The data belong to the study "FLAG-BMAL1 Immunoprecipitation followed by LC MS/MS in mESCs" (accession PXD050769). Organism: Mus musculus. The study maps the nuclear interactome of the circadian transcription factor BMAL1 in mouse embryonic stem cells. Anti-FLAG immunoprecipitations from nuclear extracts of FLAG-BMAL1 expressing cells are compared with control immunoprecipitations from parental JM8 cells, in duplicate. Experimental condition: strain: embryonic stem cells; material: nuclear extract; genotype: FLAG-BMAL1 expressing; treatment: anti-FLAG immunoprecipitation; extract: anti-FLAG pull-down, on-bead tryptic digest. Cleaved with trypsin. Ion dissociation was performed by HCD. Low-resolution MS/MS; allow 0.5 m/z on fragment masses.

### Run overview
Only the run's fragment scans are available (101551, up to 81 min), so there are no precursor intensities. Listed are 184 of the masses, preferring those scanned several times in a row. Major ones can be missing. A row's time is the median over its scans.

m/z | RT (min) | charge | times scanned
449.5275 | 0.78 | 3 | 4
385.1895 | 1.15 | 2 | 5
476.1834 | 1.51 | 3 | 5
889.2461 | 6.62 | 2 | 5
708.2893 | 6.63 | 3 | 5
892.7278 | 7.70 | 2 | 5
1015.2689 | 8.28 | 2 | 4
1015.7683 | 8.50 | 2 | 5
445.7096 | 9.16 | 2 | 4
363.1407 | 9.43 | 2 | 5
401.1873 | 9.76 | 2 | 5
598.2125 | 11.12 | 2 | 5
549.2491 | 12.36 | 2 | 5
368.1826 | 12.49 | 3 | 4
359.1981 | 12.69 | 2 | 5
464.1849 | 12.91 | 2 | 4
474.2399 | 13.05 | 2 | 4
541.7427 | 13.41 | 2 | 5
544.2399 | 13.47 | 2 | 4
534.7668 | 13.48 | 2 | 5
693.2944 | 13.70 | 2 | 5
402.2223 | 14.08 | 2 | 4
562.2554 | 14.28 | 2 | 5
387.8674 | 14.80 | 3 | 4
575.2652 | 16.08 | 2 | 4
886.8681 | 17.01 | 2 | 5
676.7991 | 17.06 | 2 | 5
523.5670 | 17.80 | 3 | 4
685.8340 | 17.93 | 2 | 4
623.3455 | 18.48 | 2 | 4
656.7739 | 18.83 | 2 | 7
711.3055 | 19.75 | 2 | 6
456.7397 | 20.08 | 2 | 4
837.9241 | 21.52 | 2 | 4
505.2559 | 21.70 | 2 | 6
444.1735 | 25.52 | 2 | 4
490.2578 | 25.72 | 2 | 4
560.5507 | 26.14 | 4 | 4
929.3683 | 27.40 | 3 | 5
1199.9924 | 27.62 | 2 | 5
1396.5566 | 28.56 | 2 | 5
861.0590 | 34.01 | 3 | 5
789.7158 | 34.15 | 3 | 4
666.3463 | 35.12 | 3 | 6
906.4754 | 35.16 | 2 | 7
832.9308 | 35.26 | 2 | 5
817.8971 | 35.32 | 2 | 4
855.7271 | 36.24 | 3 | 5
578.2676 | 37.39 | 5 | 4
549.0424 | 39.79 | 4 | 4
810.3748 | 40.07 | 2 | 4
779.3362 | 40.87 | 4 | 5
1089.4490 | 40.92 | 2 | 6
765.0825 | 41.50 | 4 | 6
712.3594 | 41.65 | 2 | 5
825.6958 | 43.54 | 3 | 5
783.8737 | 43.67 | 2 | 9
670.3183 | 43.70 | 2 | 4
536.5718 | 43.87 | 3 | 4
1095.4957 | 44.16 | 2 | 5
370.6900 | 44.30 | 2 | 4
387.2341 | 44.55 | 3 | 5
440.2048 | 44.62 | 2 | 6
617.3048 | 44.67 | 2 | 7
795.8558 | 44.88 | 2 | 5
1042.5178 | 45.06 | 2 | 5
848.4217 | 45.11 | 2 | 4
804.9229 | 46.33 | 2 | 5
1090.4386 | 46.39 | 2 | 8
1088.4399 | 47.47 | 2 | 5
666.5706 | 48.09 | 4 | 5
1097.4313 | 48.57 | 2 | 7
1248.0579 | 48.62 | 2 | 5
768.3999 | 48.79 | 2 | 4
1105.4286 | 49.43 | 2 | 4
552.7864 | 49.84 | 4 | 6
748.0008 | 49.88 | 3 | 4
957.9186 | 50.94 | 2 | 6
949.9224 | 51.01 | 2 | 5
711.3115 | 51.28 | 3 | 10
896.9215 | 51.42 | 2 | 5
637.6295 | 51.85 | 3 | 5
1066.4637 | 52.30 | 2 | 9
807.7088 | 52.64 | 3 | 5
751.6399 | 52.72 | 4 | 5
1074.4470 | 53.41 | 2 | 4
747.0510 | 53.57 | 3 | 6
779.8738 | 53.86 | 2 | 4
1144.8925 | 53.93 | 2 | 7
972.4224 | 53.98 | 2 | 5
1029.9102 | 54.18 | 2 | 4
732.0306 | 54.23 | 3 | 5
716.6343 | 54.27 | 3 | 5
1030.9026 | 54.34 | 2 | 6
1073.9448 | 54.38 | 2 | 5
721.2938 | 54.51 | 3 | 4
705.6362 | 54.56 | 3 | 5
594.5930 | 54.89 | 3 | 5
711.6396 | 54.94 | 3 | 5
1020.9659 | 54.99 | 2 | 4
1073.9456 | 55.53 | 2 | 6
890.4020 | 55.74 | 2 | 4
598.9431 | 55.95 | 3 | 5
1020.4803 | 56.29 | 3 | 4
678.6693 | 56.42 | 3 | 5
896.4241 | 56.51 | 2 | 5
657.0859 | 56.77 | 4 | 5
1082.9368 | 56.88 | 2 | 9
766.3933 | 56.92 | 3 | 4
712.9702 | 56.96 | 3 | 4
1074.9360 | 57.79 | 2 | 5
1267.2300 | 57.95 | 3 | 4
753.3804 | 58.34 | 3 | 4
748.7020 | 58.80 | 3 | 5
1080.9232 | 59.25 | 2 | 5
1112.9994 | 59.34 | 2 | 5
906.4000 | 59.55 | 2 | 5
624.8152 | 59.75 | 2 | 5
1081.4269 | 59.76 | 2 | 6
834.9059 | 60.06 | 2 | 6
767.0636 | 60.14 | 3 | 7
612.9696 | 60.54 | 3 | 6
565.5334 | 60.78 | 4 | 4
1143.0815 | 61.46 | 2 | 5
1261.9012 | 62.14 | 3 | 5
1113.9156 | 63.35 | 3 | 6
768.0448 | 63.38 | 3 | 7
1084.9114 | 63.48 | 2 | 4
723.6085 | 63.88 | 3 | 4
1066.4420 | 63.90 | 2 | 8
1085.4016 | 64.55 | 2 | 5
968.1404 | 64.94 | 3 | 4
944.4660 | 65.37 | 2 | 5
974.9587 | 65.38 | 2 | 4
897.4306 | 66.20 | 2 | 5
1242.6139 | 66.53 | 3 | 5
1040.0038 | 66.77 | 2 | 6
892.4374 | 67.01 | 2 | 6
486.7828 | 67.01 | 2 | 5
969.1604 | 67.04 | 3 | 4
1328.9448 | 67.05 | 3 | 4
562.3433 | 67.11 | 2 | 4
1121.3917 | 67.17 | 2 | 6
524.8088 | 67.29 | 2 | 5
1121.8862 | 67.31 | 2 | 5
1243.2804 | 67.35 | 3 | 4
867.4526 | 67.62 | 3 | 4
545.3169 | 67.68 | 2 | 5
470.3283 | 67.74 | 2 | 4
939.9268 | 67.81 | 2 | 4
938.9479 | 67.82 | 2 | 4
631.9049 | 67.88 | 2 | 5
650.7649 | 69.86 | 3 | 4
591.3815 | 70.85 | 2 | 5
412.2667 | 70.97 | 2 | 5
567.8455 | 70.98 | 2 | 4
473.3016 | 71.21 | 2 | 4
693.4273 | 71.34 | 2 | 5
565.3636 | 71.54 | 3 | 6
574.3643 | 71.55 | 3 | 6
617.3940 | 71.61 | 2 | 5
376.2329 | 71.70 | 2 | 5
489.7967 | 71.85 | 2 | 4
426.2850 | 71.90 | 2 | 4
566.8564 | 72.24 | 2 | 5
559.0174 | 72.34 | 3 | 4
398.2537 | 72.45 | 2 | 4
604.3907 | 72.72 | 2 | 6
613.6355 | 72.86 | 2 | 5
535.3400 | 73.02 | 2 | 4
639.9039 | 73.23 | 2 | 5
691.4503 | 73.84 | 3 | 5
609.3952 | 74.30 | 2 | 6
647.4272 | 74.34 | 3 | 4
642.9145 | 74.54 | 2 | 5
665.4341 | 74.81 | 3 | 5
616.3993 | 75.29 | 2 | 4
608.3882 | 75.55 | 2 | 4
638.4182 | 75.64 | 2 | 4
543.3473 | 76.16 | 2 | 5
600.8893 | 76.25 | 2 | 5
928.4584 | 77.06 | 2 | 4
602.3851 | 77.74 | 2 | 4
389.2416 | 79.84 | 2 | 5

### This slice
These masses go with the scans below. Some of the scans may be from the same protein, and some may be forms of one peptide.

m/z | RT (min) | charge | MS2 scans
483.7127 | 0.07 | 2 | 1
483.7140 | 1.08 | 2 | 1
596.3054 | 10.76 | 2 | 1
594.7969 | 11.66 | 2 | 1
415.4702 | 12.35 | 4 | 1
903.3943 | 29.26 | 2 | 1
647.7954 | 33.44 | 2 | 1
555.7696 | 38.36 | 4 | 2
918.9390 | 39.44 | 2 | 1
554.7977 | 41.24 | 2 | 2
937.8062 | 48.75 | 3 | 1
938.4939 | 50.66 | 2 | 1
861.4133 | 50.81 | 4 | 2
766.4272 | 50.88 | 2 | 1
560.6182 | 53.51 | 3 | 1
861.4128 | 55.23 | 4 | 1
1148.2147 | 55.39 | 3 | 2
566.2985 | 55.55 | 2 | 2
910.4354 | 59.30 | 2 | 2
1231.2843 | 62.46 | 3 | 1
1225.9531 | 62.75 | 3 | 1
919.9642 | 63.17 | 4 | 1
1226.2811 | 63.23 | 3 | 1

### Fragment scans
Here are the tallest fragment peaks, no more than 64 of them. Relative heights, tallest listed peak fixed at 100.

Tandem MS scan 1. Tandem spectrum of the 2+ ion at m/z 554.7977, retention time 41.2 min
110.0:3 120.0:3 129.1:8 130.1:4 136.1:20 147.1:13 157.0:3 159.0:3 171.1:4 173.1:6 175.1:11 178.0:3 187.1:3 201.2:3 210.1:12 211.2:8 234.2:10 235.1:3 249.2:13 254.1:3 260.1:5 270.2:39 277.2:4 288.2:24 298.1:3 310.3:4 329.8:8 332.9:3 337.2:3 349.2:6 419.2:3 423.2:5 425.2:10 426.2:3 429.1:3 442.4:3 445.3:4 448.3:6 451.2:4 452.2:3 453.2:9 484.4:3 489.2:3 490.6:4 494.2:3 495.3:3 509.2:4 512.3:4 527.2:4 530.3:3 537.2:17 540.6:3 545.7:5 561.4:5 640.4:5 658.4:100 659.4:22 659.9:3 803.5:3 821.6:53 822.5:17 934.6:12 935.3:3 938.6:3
Possible peptides:
#1 SSIYPLVDSK (prob. 99%)
From: Serine/arginine repetitive matrix protein 2 (Srrm2, Q8BTI8)
Fragment matches:
129.1 → y1-18
136.1 → Y immonium
147.1 → a2 or y1
157.0 → b2-18
175.1 → b2
234.2 → y2
260.1 → a3
270.2 → b3-18
288.2 → b3
329.8 → y6^2
349.2 → y3
423.2 → a4
448.3 → y4
451.2 → b4
530.3 → b5-18
561.4 → y5
640.4 → y6-18
658.4 → y6
659.4 → y6 isotope
803.5 → y7-18
821.6 → y7
822.5 → y7 isotope
934.6 → y8

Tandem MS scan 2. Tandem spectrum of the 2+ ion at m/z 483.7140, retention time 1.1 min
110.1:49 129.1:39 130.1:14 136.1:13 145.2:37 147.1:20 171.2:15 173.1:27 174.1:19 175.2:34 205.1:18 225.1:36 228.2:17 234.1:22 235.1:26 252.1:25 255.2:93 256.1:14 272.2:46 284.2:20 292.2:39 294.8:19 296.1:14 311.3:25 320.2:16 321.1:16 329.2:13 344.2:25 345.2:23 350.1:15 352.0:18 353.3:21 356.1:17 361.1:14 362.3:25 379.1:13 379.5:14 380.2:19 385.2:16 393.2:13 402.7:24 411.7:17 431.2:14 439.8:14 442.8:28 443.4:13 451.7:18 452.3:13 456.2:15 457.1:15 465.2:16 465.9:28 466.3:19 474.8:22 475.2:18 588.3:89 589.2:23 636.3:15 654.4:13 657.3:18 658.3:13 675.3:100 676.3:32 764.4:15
Possible peptides:
#1 SGM[Oxidation]SPEQSK (prob. 99%)
From: Serine/arginine repetitive matrix protein 2 (Srrm2, Q8BTI8)
Fragment matches:
129.1 → y1-18
145.2 → b2
147.1 → y1
234.1 → y2
292.2 → b3
361.1 → b4-18
362.3 → y3
379.1 → b4
474.8 → precursor-18^2
588.3 → y5
589.2 → y5 isotope
675.3 → y6
676.3 → y6 isotope

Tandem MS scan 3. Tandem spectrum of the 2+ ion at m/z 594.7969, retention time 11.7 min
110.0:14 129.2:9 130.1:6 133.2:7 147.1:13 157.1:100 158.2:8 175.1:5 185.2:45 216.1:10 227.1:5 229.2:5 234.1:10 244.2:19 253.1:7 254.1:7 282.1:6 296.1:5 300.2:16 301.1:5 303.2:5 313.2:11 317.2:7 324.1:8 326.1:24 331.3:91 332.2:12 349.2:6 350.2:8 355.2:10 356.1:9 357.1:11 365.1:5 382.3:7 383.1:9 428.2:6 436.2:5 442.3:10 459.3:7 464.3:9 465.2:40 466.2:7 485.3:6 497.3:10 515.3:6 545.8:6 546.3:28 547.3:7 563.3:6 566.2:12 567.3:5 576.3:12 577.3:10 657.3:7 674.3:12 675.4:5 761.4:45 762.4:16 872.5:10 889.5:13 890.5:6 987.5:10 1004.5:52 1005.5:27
Possible peptides:
#1 ALDQSQSQPSK (prob. 99%)
From: Serine/arginine repetitive matrix protein 2 (Srrm2, Q8BTI8)
Fragment matches:
129.2 → y1-18
147.1 → y1
157.1 → a2
185.2 → b2
216.1 → y2-18
234.1 → y2
282.1 → b3-18
300.2 → b3
313.2 → y3-18
331.3 → y3
428.2 → b4
442.3 → y4-17
459.3 → y4
497.3 → b5-18
515.3 → b5
546.3 → y5
547.3 → y5 isotope
657.3 → y6-17
674.3 → y6
675.4 → y6 isotope
761.4 → y7
762.4 → y7 isotope
872.5 → y8-17
889.5 → y8
890.5 → y8 isotope
987.5 → y9-17
1004.5 → y9
1005.5 → y9 isotope

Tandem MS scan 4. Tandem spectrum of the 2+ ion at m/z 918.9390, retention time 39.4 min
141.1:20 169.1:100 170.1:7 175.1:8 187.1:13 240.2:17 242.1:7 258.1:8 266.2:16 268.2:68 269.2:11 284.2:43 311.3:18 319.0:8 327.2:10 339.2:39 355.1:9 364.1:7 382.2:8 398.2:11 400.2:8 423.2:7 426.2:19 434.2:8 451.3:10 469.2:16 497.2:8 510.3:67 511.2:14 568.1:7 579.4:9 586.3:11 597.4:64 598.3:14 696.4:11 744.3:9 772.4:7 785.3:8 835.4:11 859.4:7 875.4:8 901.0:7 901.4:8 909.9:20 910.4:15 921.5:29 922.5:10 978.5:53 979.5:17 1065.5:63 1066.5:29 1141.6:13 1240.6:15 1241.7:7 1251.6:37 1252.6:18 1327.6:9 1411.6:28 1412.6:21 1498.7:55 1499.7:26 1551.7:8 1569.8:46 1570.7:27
Possible peptides:
#1 PAVASC[Carbamidomethyl]WSGPQVSPEHK (prob. 99%)
From: Serine/arginine repetitive matrix protein 2 (Srrm2, Q8BTI8)
Fragment matches:
141.1 → a2
169.1 → b2
240.2 → a3
266.2 → y2-18
268.2 → b3
284.2 → y2
311.3 → a4
339.2 → b4
398.2 → a5
426.2 → b5
510.3 → y4
511.2 → y4 isotope
579.4 → y5-18
586.3 → b6
597.4 → y5
598.3 → y5 isotope
696.4 → y6
772.4 → b7
785.3 → y14^2
835.4 → y15^2
859.4 → b8
909.9 → precursor-18^2
921.5 → y8
922.5 → y8 isotope
978.5 → y9
979.5 → y9 isotope
1065.5 → y10
1066.5 → y10 isotope
1141.6 → b11
1240.6 → b12
1241.7 → b12 isotope
1251.6 → y11
1252.6 → y11 isotope
1327.6 → b13
1411.6 → y12
1412.6 → y12 isotope
1498.7 → y13
1499.7 → y13 isotope
1551.7 → y14-18
1569.8 → y14
1570.7 → y14 isotope

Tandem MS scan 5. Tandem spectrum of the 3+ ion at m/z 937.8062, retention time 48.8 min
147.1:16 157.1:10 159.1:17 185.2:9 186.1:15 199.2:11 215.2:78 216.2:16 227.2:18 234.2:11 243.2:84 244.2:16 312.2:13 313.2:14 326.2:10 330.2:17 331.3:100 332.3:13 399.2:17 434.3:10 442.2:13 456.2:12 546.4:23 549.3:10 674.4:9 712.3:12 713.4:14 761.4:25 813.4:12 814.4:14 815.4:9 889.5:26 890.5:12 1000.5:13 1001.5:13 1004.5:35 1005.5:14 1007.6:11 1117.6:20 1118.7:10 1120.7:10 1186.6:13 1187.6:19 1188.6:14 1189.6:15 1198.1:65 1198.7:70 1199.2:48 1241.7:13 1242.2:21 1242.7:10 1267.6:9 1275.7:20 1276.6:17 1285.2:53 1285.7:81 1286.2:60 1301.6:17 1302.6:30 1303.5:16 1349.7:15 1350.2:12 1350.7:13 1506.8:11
Compared with scan 3, this peptide measures about 1622.82 Da heavier. The peaks in common include that scan's y1, y2, y3, y5, y6, y7, y8 and y9.
Possible peptides:
#1 IESSPEVEERPAVLSALDQSQSQPSK (prob. 99%)
From: Serine/arginine repetitive matrix protein 2 (Srrm2, Q8BTI8)
Fragment matches:
147.1 → y1
215.2 → a2
234.2 → y2
243.2 → b2
312.2 → b3-18
330.2 → b3
331.3 → y3
399.2 → b4-18
546.4 → y5
674.4 → y6
712.3 → b13^2
761.4 → y7
889.5 → y8
890.5 → y8 isotope
1000.5 → b9
1004.5 → y9
1005.5 → y9 isotope
1117.6 → y10
1118.7 → y10 isotope
1188.6 → y11
1198.1 → y22^2
1275.7 → y12
1276.6 → y12 isotope
1285.2 → y24^2
1349.7 → y25^2

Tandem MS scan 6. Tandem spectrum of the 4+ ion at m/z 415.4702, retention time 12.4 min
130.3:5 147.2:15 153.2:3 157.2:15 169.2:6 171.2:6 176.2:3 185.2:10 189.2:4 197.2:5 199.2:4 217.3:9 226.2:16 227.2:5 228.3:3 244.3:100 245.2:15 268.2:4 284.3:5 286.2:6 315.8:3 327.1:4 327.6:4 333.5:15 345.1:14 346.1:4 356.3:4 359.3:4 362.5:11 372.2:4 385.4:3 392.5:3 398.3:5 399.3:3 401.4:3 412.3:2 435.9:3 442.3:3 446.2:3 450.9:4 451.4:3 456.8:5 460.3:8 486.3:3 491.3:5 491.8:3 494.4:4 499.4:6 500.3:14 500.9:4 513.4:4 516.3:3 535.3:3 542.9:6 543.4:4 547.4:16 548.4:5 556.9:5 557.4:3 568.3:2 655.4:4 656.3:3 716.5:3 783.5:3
Possible peptides:
#1 SPVKQDKSEISTDPK (prob. 99%)
From: Serine/arginine repetitive matrix protein 2 (Srrm2, Q8BTI8)
Fragment matches:
147.2 → y1
157.2 → a2
185.2 → b2
226.2 → y2-18
244.3 → y2
284.3 → b3
359.3 → y3
412.3 → b4
435.9 → b8^2
442.3 → y4-18
460.3 → y4
500.3 → b9^2
547.4 → y5
548.4 → y5 isotope
556.9 → b10^2
655.4 → b6
783.5 → b7

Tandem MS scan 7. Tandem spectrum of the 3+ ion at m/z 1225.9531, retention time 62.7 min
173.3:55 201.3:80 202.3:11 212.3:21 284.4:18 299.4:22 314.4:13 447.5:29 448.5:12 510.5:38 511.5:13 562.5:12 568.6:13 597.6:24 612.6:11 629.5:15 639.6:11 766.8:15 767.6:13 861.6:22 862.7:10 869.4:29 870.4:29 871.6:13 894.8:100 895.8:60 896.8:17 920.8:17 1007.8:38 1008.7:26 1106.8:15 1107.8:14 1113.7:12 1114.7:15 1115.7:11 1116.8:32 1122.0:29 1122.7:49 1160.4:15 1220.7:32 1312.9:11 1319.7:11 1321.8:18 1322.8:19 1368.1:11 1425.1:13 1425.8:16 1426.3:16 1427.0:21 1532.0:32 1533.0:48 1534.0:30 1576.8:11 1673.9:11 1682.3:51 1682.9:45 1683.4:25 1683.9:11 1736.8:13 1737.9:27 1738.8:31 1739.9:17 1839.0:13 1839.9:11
Possible peptides:
#1 SLLPNSSQDELMEVEKSEQPLSQVLPSLSPEHK (prob. 99%)
From: Serine/arginine repetitive matrix protein 2 (Srrm2, Q8BTI8)
Fragment matches:
173.3 → a2
201.3 → b2
284.4 → y2
299.4 → y5^2
314.4 → b3
510.5 → y4
511.5 → y4 isotope
597.6 → y5
612.6 → b6
766.8 → y14^2
869.4 → y23^3
894.8 → y8
895.8 → y8 isotope
1007.8 → y9
1008.7 → y9 isotope
1106.8 → y10
1116.8 → y20^2
1122.0 → b20^2 or y30^3
1321.8 → y12
1322.8 → y12 isotope
1368.1 → y24^2
1532.0 → y14
1533.0 → y27^2
1682.3 → y30^2

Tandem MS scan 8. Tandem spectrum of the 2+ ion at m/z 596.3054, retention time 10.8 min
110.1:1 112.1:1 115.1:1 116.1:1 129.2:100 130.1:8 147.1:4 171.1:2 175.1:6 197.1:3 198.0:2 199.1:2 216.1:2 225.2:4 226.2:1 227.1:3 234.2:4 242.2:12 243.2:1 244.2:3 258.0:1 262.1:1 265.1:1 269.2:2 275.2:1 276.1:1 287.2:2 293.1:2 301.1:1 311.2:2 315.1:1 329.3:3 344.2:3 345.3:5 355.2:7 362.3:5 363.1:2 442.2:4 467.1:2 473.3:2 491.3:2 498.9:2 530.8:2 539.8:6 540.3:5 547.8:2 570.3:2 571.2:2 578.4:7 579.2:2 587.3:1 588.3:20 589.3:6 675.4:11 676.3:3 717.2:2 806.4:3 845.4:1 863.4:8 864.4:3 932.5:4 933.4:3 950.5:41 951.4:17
Against scan 2, the neutral mass is about 225.18 Da heavier. Recurring here: that scan's y1, y2, y3, y5 and y6.
Possible peptides:
#1 LKSGMSPEQSK (prob. 99%)
From: Serine/arginine repetitive matrix protein 2 (Srrm2, Q8BTI8)
Fragment matches:
129.2 → y1-18
147.1 → y1
225.2 → b2-17
234.2 → y2
242.2 → b2
329.3 → b3
344.2 → y3-18
345.3 → y3-17
362.3 → y3
491.3 → y4
539.8 → y10^2
570.3 → y5-18
588.3 → y5
589.3 → y5 isotope
675.4 → y6
676.3 → y6 isotope
806.4 → y7
863.4 → y8
864.4 → y8 isotope
932.5 → y9-18
950.5 → y9
951.4 → y9 isotope

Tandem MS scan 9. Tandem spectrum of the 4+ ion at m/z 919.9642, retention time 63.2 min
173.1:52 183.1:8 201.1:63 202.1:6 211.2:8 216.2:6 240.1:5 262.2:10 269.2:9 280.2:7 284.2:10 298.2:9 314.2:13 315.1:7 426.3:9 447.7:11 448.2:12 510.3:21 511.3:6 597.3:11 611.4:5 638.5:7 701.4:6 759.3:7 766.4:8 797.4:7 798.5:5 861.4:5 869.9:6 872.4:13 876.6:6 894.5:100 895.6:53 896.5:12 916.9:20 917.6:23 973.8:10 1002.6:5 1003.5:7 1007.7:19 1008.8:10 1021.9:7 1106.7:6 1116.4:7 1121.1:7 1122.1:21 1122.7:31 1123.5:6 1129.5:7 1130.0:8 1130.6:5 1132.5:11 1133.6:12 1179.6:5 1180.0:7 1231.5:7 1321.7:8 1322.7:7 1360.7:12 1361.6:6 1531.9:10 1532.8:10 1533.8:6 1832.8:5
Possible peptides:
#1 SLLPNSSQDELMEVEKSEQPLSQVLPSLSPEHK picked at isotope +1 (prob. 40%)
#2 SLLPN[Deamidated]SSQDELMEVEKSEQPLSQVLPSLSPEHK (prob. 35%)
#3 SLLPNSSQ[Deamidated]DELMEVEKSEQPLSQVLPSLSPEHK (prob. 10%)
From: Serine/arginine repetitive matrix protein 2 (Srrm2, Q8BTI8)
Fragment matches (first sequence):
173.1 → a2
183.1 → b2-18
201.1 → b2
284.2 → y2
314.2 → b3
448.2 → y8^2
510.3 → y4
511.3 → y4 isotope
597.3 → y5
766.4 → y14^2
797.4 → y7
876.6 → y8-18
894.5 → y8
895.6 → y8 isotope
1002.6 → y18^2
1007.7 → y9
1008.8 → y9 isotope
1106.7 → y10
1321.7 → y12
1322.7 → y12 isotope
1531.9 → y14
1532.8 → y27^2

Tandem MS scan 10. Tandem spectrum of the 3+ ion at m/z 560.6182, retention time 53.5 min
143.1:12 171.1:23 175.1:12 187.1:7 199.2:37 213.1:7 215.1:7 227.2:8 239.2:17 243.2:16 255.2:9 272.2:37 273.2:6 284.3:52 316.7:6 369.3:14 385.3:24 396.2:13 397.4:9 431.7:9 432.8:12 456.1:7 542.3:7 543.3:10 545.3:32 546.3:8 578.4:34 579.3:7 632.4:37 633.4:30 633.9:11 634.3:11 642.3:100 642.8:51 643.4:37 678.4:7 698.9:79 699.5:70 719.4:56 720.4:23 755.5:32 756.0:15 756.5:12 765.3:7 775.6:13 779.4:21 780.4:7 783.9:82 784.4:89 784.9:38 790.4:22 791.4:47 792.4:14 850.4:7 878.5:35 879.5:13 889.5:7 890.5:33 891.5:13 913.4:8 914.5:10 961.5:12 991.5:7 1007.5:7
Possible peptides:
#1 LGLIQEDVASSC[Carbamidomethyl]IPR and a sodium ion in place of a proton (+21.982 Da), position not fixed by the fragments (prob. 90%)
From: Serine/arginine repetitive matrix protein 2 (Srrm2, Q8BTI8)
Fragment matches:
143.1 → a2
171.1 → b2
175.1 → y1
255.2 → y2-17
272.2 → y2
284.3 → b3
316.7 → y5^2
385.3 → y3
545.3 → y4
546.3 → y4 isotope
578.4 → y10^2
632.4 → y5
642.3 → y11^2
698.9 → y12^2
719.4 → y6
720.4 → y6 isotope
755.5 → y13^2
784.4 → y14^2
790.4 → y7
791.4 → b7
792.4 → b7 isotope
889.5 → y8
890.5 → b8
891.5 → b8 isotope
961.5 → b9

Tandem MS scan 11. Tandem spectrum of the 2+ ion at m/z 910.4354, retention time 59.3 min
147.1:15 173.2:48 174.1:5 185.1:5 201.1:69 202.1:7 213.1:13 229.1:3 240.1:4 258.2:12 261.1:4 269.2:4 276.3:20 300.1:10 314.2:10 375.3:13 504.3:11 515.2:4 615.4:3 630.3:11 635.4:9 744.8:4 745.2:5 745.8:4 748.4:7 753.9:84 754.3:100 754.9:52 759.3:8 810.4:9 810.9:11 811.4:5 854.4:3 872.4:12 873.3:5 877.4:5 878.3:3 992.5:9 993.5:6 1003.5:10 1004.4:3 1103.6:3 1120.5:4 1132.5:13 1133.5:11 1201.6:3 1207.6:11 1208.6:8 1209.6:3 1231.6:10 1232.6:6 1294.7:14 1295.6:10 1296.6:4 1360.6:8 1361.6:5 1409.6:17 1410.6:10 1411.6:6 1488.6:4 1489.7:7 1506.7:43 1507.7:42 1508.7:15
Relative to scan 7, this peptide measures about 1855.98 Da lighter. The peaks in common include that scan's b2 and b3. Moved by the same mass, divided by the ion's charge: that scan's y30^2 to 753.9 (y13^2 here).
Possible peptides:
#1 SLLPN[Deamidated]SSQDELMEVEK (prob. 95%)
From: Serine/arginine repetitive matrix protein 2 (Srrm2, Q8BTI8)
Fragment matches:
147.1 → y1
173.2 → a2
201.1 → b2
258.2 → y2-18
276.3 → y2
314.2 → b3
375.3 → y3
504.3 → y4
635.4 → y5
744.8 → y13-18^2
748.4 → y6
753.9 → y13^2
810.4 → b8-18 or y14^2
877.4 → y7
878.3 → y7 isotope
992.5 → y8
993.5 → y8 isotope
1103.6 → y9-17
1120.5 → y9
1207.6 → y10
1208.6 → y10 isotope
1294.7 → y11
1295.6 → y11 isotope
1409.6 → y12
1410.6 → y12 isotope
1488.6 → y13-18
1489.7 → y13-17
1506.7 → y13
1507.7 → y13 isotope

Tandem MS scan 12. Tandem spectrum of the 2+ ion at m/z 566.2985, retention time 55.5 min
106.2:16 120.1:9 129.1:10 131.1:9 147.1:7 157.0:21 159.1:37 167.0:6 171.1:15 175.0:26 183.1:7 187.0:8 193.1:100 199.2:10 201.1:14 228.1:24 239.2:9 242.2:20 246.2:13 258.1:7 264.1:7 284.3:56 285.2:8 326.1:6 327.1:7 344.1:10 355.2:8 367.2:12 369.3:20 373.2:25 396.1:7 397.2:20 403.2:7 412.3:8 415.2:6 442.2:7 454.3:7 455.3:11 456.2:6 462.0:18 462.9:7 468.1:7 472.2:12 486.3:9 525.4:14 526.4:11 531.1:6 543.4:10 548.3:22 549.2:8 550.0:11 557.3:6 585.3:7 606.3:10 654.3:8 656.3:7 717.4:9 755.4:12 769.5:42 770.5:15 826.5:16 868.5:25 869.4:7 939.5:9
Possible peptides:
#1 LGLIQEDVASS (prob. 99%)
From: Serine/arginine repetitive matrix protein 2 (Srrm2, Q8BTI8)
Fragment matches:
106.2 → y1
171.1 → b2
193.1 → y2
246.2 → y3-18
264.1 → y3
284.3 → b3
369.3 → a4
397.2 → b4
525.4 → b5
557.3 → precursor-18^2
654.3 → b6
769.5 → b7
770.5 → b7 isotope
868.5 → b8
869.4 → b8 isotope
939.5 → b9

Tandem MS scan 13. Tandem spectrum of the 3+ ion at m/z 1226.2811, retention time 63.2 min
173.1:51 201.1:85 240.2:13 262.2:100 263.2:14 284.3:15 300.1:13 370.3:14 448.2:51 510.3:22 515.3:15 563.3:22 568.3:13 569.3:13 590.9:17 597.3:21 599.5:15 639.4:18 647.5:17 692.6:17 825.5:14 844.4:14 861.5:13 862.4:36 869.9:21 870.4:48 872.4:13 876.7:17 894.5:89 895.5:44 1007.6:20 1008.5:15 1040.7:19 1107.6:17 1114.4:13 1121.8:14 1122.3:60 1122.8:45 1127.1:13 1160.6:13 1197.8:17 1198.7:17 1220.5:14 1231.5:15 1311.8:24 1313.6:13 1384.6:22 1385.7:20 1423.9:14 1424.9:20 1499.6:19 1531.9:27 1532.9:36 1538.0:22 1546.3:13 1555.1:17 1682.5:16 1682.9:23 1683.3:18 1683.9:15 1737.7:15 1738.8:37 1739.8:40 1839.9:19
Possible peptides:
#1 SLLPN[Deamidated]SSQDELMEVEKSEQPLSQVLPSLSPEHK (prob. 45%)
#2 SLLPNSSQ[Deamidated]DELMEVEKSEQPLSQVLPSLSPEHK (prob. 15%)
#3 SLLPNSSQDELMEVEKSEQPLSQ[Deamidated]VLPSLSPEHK (prob. 10%)
#4 SLLPNSSQDELMEVEKSEQ[Deamidated]PLSQVLPSLSPEHK (prob. 5%)
From: Serine/arginine repetitive matrix protein 2 (Srrm2, Q8BTI8), if the peptide is right
Fragment matches (first sequence):
173.1 → a2
201.1 → b2
284.3 → y2
448.2 → y8^2
510.3 → y4
597.3 → y5
894.5 → y8
895.5 → y8 isotope
1007.6 → y9
1008.5 → y9 isotope
1107.6 → y20-18^2
1122.3 → b20^2
1220.5 → precursor-18^3
1531.9 → y14
1532.9 → y27^2
1682.5 → y30^2
1738.8 → y31^2

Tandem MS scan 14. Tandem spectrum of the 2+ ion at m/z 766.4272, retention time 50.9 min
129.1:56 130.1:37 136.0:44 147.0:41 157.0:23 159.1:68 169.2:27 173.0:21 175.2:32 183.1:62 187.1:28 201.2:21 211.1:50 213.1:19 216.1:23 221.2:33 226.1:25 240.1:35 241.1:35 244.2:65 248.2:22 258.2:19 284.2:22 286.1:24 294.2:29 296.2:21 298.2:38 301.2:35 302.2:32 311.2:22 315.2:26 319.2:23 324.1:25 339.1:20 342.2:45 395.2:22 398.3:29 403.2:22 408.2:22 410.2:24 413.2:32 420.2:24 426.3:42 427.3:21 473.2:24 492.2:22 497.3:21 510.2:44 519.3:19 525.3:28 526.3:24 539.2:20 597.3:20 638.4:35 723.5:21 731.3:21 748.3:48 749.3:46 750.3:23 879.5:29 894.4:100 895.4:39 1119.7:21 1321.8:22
Compared with scan 7, the neutral mass is about 2144.00 Da lighter. Shared peaks include that scan's y2, y4, y5, y8 and y12.
Possible peptides:
#1 PLSQVLPSLSPEHK (prob. 99%)
From: Serine/arginine repetitive matrix protein 2 (Srrm2, Q8BTI8)
Fragment matches:
129.1 → y1-18
147.0 → y1
183.1 → a2
211.1 → b2
284.2 → y2
298.2 → b3
395.2 → y3-18
398.3 → a4
408.2 → b4-18
413.2 → y3
426.3 → b4
492.2 → y4-18
497.3 → a5
510.2 → y4
525.3 → b5
597.3 → y5
638.4 → b6
894.4 → y8
895.4 → y8 isotope
1119.7 → b11
1321.8 → y12

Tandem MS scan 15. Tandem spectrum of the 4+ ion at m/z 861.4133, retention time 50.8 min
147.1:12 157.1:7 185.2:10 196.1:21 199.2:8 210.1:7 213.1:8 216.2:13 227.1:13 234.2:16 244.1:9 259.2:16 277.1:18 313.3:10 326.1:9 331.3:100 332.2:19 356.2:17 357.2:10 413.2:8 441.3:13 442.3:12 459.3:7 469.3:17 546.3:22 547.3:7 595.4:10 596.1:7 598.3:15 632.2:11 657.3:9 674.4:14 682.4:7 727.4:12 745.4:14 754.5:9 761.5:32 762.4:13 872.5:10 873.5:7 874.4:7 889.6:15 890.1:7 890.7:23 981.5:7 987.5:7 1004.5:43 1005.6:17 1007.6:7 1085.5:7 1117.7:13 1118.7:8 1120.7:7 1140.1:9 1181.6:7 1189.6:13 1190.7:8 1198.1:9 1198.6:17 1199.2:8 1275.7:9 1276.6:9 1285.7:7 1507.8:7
Compared with scan 5, this peptide measures about 631.23 Da heavier. Shared peaks include scan 5's y5, y6, y7, y8, y9, y10, y12 and y22^2. Shifted by that mass: that scan's b2 to 874.4 (b8 here).
Possible peptides:
#1 EM[Oxidation]PGSNIESSPEVEERPAVLSALDQSQSQPSK (prob. 98%)
From: Serine/arginine repetitive matrix protein 2 (Srrm2, Q8BTI8)
Fragment matches:
147.1 → y1
216.2 → y2-18 or b4^2
234.2 → y2
259.2 → b2-18
277.1 → b2
313.3 → y3-18
331.3 → y3
356.2 → b3-18
413.2 → b4-18
441.3 → y4-18
459.3 → y4
546.3 → y5
547.3 → y5 isotope
632.2 → b6
674.4 → y6
727.4 → b7-18
745.4 → b7
761.5 → y7
762.4 → y7 isotope
872.5 → y8-17
874.4 → b8
889.6 → y8
987.5 → y9-17
1004.5 → y9
1005.6 → y9 isotope
1085.5 → y20^2
1117.7 → y10
1118.7 → y10 isotope
1198.1 → y22^2
1275.7 → y12

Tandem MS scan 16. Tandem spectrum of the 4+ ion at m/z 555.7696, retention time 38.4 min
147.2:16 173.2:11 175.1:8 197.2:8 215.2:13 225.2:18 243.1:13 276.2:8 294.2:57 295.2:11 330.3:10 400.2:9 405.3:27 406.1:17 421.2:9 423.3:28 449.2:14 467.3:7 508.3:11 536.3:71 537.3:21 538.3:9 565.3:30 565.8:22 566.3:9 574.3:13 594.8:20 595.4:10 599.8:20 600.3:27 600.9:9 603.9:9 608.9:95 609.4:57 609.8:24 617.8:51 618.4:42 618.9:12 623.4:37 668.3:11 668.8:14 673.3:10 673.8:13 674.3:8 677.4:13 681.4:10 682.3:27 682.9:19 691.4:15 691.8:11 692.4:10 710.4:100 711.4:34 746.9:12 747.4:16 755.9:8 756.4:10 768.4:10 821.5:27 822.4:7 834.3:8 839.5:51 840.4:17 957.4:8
Possible peptides:
#1 ELSHSPPRENSFESSLEFK (prob. 99%)
From: Serine/arginine repetitive matrix protein 2 (Srrm2, Q8BTI8)
Fragment matches:
147.2 → y1
215.2 → a2
225.2 → b2-18
243.1 → b2
276.2 → y2-18
294.2 → y2
330.3 → b3
405.3 → y3-18
423.3 → y3
449.2 → b4-18
467.3 → b4
508.3 → b9-18^2
536.3 → y4
565.3 → b10-18^2
574.3 → b10^2
608.9 → b11-18^2
617.8 → b11^2
623.4 → y5
691.4 → b12^2
710.4 → y6
711.4 → y6 isotope
746.9 → b13-18^2
755.9 → b13^2
821.5 → y7-18
822.4 → y7-18 isotope
839.5 → y7
840.4 → y7 isotope

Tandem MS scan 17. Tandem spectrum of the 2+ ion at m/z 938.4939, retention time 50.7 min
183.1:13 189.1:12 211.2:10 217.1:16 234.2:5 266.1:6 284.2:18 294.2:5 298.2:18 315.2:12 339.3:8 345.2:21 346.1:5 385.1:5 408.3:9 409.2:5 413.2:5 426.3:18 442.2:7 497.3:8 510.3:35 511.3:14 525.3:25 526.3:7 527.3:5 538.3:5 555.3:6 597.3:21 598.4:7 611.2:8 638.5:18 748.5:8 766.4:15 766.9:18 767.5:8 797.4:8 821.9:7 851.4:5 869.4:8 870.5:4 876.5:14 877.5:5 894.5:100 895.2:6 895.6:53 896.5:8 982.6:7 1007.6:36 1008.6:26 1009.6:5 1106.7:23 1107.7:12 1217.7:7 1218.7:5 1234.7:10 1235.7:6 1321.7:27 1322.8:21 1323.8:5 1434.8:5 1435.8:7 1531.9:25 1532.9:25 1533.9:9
Compared with scan 14, this peptide measures about 344.13 Da heavier. The peaks in common include scan 14's y2, y3, y4, y5, y8 and y12. Shifted by that mass: that scan's b2 to 555.3 (b5 here), b5 to 869.4 (b8 here), b6 to 982.6 (b9 here).
Possible peptides:
#1 SEQPLSQVLPSLSPEHK (prob. 99%)
From: Serine/arginine repetitive matrix protein 2 (Srrm2, Q8BTI8)
Fragment matches:
189.1 → a2
217.1 → b2
266.1 → y2-18
284.2 → y2
345.2 → b3
413.2 → y3
442.2 → b4
510.3 → y4
511.3 → y4 isotope
538.3 → b5-17
555.3 → b5
597.3 → y5
598.4 → y5 isotope
766.4 → y14^2
797.4 → y7
851.4 → b8-18
869.4 → b8
870.5 → b8 isotope
876.5 → y8-18
894.5 → y8
895.2 → y16^2
982.6 → b9
1007.6 → y9
1008.6 → y9 isotope
1106.7 → y10
1107.7 → y10 isotope
1217.7 → y11-17
1218.7 → y11-17 isotope
1234.7 → y11
1235.7 → y11 isotope
1321.7 → y12
1322.8 → y12 isotope
1434.8 → y13
1435.8 → a14
1531.9 → y14
1532.9 → y14 isotope

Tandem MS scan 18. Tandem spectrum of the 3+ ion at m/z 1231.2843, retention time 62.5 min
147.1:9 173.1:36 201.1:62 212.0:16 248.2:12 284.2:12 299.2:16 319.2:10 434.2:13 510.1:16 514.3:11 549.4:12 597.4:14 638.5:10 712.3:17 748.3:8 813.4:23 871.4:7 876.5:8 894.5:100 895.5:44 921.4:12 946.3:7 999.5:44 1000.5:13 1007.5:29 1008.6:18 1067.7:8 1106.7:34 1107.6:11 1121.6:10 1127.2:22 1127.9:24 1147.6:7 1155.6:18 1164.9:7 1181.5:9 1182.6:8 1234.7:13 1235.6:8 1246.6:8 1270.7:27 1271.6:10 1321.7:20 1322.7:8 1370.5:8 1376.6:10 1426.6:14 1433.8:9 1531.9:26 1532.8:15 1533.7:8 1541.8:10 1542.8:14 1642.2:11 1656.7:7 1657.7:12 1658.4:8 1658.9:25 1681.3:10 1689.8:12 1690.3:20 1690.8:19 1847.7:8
Against scan 7, this peptide measures about 15.99 Da heavier. The peaks in common include that scan's y4, y5, y5^2, y8, y9, y10, y12 and y14. Moved by the same mass, divided by the ion's charge: scan 7's y30^2 to 1690.3.
Possible peptides:
#1 SLLPNSSQDELM[Oxidation]EVEKSEQPLSQVLPSLSPEHK (prob. 85%)
From: Serine/arginine repetitive matrix protein 2 (Srrm2, Q8BTI8)
Fragment matches:
147.1 → y1
173.1 → a2
201.1 → b2
284.2 → y2
299.2 → y5^2
510.1 → y4
597.4 → y5
876.5 → y8-18
894.5 → y8
895.5 → y8 isotope
1007.5 → y9
1008.6 → y9 isotope
1106.7 → y10
1107.6 → y10 isotope
1127.2 → y30^3
1164.9 → y31^3
1181.5 → y21^2
1234.7 → y11
1235.6 → y11 isotope
1321.7 → y12
1322.7 → y12 isotope
1531.9 → y14
1532.8 → y14 isotope
1542.8 → b14-17
1681.3 → y30-17^2 or y30-18^2
1690.3 → y30^2

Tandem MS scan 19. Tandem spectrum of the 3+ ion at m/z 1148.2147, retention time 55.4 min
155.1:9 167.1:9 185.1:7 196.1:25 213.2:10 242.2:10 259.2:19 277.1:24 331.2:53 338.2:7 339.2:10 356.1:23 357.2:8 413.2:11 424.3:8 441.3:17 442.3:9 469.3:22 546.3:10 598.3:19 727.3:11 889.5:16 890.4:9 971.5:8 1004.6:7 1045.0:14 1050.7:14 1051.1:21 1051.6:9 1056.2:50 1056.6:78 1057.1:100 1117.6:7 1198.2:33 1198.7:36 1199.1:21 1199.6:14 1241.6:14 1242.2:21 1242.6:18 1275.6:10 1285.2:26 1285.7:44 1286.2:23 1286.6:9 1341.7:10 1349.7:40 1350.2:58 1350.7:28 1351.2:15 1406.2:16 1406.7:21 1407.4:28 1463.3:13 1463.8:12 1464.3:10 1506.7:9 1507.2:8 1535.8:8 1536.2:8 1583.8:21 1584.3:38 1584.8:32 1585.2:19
The same neutral mass as scan 15, in a different charge state, but 5 min later. The peaks in common include scan 15's b2, y3, y5, y8, y9, y10, y12 and y22^2.
Possible peptides:
#1 EM[Oxidation]PGSNIESSPEVEERPAVLSALDQSQSQPSK (prob. 99%)
From: Serine/arginine repetitive matrix protein 2 (Srrm2, Q8BTI8)
Fragment matches:
259.2 → b2-18
277.1 → b2
331.2 → y3
338.2 → y6^2
356.1 → b3-18
357.2 → b3-18 isotope
413.2 → b4-18
441.3 → y4-18
546.3 → y5
727.3 → b7-18
889.5 → y8
890.4 → y8 isotope
1004.6 → y9
1056.6 → y30^3
1117.6 → y10
1198.2 → y22^2
1241.6 → y23^2
1275.6 → y12
1285.2 → y24^2
1341.7 → b25^2
1349.7 → y25^2
1406.7 → y26^2
1463.3 → y27^2
1506.7 → y28^2
1583.8 → y30^2

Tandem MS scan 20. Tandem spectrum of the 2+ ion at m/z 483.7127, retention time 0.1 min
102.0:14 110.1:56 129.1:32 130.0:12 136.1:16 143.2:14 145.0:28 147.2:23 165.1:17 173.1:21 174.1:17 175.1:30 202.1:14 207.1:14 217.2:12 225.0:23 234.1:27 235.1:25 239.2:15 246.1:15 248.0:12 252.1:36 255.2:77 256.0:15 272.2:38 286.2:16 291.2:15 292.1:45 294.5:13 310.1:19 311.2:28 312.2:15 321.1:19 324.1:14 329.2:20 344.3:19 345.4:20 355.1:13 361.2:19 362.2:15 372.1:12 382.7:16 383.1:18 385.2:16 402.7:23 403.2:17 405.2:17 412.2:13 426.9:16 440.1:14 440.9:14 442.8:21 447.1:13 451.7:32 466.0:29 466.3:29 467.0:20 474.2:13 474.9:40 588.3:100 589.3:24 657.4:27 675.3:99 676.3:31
The same precursor as scan 2. Shared peaks include that scan's b2, b3, y1, y2, y3, y5 and y6.
Possible peptides:
#1 SGM[Oxidation]SPEQSK (prob. 99%)
From: Serine/arginine repetitive matrix protein 2 (Srrm2, Q8BTI8)
Fragment matches:
129.1 → y1-18
145.0 → b2
147.2 → y1
217.2 → y2-17
234.1 → y2
292.1 → b3
362.2 → y3
474.9 → precursor-18^2
588.3 → y5
589.3 → y5 isotope
675.3 → y6
676.3 → y6 isotope

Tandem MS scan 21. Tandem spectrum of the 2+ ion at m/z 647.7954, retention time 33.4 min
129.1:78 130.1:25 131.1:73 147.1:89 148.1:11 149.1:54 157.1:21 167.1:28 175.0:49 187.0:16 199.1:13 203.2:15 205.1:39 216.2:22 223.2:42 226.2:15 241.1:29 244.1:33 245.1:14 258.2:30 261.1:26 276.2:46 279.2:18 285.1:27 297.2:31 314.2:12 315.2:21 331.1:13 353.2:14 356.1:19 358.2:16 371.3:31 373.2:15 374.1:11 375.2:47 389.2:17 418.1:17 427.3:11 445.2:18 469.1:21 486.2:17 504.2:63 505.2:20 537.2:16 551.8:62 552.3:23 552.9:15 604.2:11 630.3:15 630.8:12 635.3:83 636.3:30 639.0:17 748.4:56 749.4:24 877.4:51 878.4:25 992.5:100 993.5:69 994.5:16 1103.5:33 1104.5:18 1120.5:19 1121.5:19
Compared with scan 11, the neutral mass is about 525.28 Da lighter. Recurring here: scan 11's y2, y3, y4, y5, y6, y7, y8 and y9.
Possible peptides:
#1 SSQDELMEVEK (prob. 99%)
From: Serine/arginine repetitive matrix protein 2 (Srrm2, Q8BTI8)
Fragment matches:
129.1 → y1-18
147.1 → y1 or a2
157.1 → b2-18
175.0 → b2
276.2 → y2
285.1 → b3-18
358.2 → y3-17
375.2 → y3
418.1 → b4
504.2 → y4
505.2 → y4 isotope
604.2 → y10^2
635.3 → y5
636.3 → y5 isotope
639.0 → precursor-18^2
748.4 → y6
749.4 → y6 isotope
877.4 → y7
878.4 → y7 isotope
992.5 → y8
993.5 → y8 isotope
1120.5 → y9

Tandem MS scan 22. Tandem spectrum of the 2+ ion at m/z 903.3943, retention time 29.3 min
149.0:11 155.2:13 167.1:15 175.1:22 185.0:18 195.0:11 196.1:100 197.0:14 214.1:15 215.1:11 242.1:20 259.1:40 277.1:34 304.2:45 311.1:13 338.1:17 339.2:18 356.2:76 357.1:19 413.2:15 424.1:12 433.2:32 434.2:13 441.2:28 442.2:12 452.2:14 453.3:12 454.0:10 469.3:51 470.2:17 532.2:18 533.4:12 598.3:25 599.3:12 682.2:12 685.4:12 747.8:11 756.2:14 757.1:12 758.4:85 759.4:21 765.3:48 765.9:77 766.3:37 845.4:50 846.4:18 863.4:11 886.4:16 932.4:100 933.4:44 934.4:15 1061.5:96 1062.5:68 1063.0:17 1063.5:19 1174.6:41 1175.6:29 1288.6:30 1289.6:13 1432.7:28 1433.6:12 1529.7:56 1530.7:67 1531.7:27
Possible peptides:
#1 EM[Oxidation]PGSNIESSPEVEER (prob. 99%)
From: Serine/arginine repetitive matrix protein 2 (Srrm2, Q8BTI8)
Fragment matches:
175.1 → y1
259.1 → b2-18
277.1 → b2
304.2 → y2
356.2 → b3-18
357.1 → b3-18 isotope
413.2 → b4-18
433.2 → y3
434.2 → y3 isotope
532.2 → y4
758.4 → y6
759.4 → y6 isotope
765.3 → y14^2
845.4 → y7
846.4 → y7 isotope
932.4 → y8
933.4 → y8 isotope
1061.5 → y9
1062.5 → y9 isotope
1174.6 → y10
1175.6 → y10 isotope
1288.6 → y11
1289.6 → y11 isotope
1432.7 → y13
1433.6 → y13 isotope
1529.7 → y14
1530.7 → y14 isotope

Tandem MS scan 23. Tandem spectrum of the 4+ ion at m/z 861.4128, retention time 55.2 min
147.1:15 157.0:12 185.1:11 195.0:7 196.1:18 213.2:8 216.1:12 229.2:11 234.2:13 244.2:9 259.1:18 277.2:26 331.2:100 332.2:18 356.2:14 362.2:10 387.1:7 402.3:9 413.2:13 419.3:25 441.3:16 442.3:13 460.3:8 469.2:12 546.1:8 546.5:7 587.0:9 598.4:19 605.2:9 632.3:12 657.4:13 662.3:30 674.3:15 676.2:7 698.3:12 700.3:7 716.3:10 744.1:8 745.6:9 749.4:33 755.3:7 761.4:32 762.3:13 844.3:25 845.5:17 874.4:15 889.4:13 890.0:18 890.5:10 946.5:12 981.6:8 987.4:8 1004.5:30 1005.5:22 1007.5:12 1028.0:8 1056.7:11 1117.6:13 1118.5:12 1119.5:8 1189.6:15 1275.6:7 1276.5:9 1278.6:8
Same neutral mass as scan 19, in a different charge state and at about the same time. The peaks in common include scan 19's b2, y3, y5, y8, y9, y10 and y12.
Possible peptides:
#1 EM[Oxidation]PGSNIESSPEVEERPAVLSALDQSQSQPSK (prob. 98%)
From: Serine/arginine repetitive matrix protein 2 (Srrm2, Q8BTI8)
Fragment matches:
147.1 → y1
216.1 → y2-18 or b4^2
234.2 → y2
259.1 → b2-18
277.2 → b2
331.2 → y3
356.2 → b3-18
413.2 → b4-18
441.3 → y4-18
546.1 → y5
632.3 → b6
657.4 → y6-17
674.3 → y6
761.4 → y7
762.3 → y7 isotope
874.4 → b8
889.4 → y8
1004.5 → y9
1005.5 → y9 isotope
1028.0 → b19^2
1117.6 → y10
1275.6 → y12

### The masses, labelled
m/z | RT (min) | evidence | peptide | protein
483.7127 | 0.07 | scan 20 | SGM[Oxidation]SPEQSK | Srrm2
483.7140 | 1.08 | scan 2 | SGM[Oxidation]SPEQSK | Srrm2
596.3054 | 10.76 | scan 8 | LKSGMSPEQSK | Srrm2
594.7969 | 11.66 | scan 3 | ALDQSQSQPSK | Srrm2
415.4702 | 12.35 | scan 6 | SPVKQDKSEISTDPK | Srrm2
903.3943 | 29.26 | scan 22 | EM[Oxidation]PGSNIESSPEVEER | Srrm2
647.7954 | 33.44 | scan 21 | SSQDELMEVEK | Srrm2
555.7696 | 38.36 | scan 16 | ELSHSPPRENSFESSLEFK | Srrm2
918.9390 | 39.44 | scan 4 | PAVASC[Carbamidomethyl]WSGPQVSPEHK | Srrm2
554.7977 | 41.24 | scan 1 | SSIYPLVDSK | Srrm2
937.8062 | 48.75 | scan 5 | IESSPEVEERPAVLSALDQSQSQPSK | Srrm2
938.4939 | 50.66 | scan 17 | SEQPLSQVLPSLSPEHK | Srrm2
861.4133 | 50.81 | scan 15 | EM[Oxidation]PGSNIESSPEVEERPAVLSALDQSQSQPSK | Srrm2
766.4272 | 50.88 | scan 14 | PLSQVLPSLSPEHK | Srrm2
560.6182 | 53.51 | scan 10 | LGLIQEDVASSC[Carbamidomethyl]IPR, carrying a sodium ion in place of a proton (+21.982 Da) at an undetermined site | Srrm2
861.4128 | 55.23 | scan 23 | EM[Oxidation]PGSNIESSPEVEERPAVLSALDQSQSQPSK | Srrm2
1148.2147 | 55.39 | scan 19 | EM[Oxidation]PGSNIESSPEVEERPAVLSALDQSQSQPSK | Srrm2
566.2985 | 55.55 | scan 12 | LGLIQEDVASS | Srrm2
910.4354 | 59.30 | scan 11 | SLLPN[Deamidated]SSQDELMEVEK | Srrm2
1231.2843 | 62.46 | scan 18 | SLLPNSSQDELM[Oxidation]EVEKSEQPLSQVLPSLSPEHK | Srrm2
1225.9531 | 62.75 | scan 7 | SLLPNSSQDELMEVEKSEQPLSQVLPSLSPEHK | Srrm2
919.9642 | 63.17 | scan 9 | SLLPNSSQDELMEVEKSEQPLSQVLPSLSPEHK picked at isotope +1 (modification uncertain) | Srrm2
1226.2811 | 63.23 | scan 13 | SLLPN[Deamidated]SSQDELMEVEKSEQPLSQVLPSLSPEHK (only a guess) | Srrm2, if the peptide is right

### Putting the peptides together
- Scans 1, 2, 3, 4, 5, 6, 7, 8, 9, 10, 11, 12, 14, 15, 16, 17, 18, 19, 20, 21, 22 and 23: 17 peptides of Serine/arginine repetitive matrix protein 2 (Srrm2, Q8BTI8). These scans cover residues 1077-1102, 1107-1116, 1133-1147, 1188-1252 and 1257-1292 of its 2703 residues. Scan 13 may belong here too.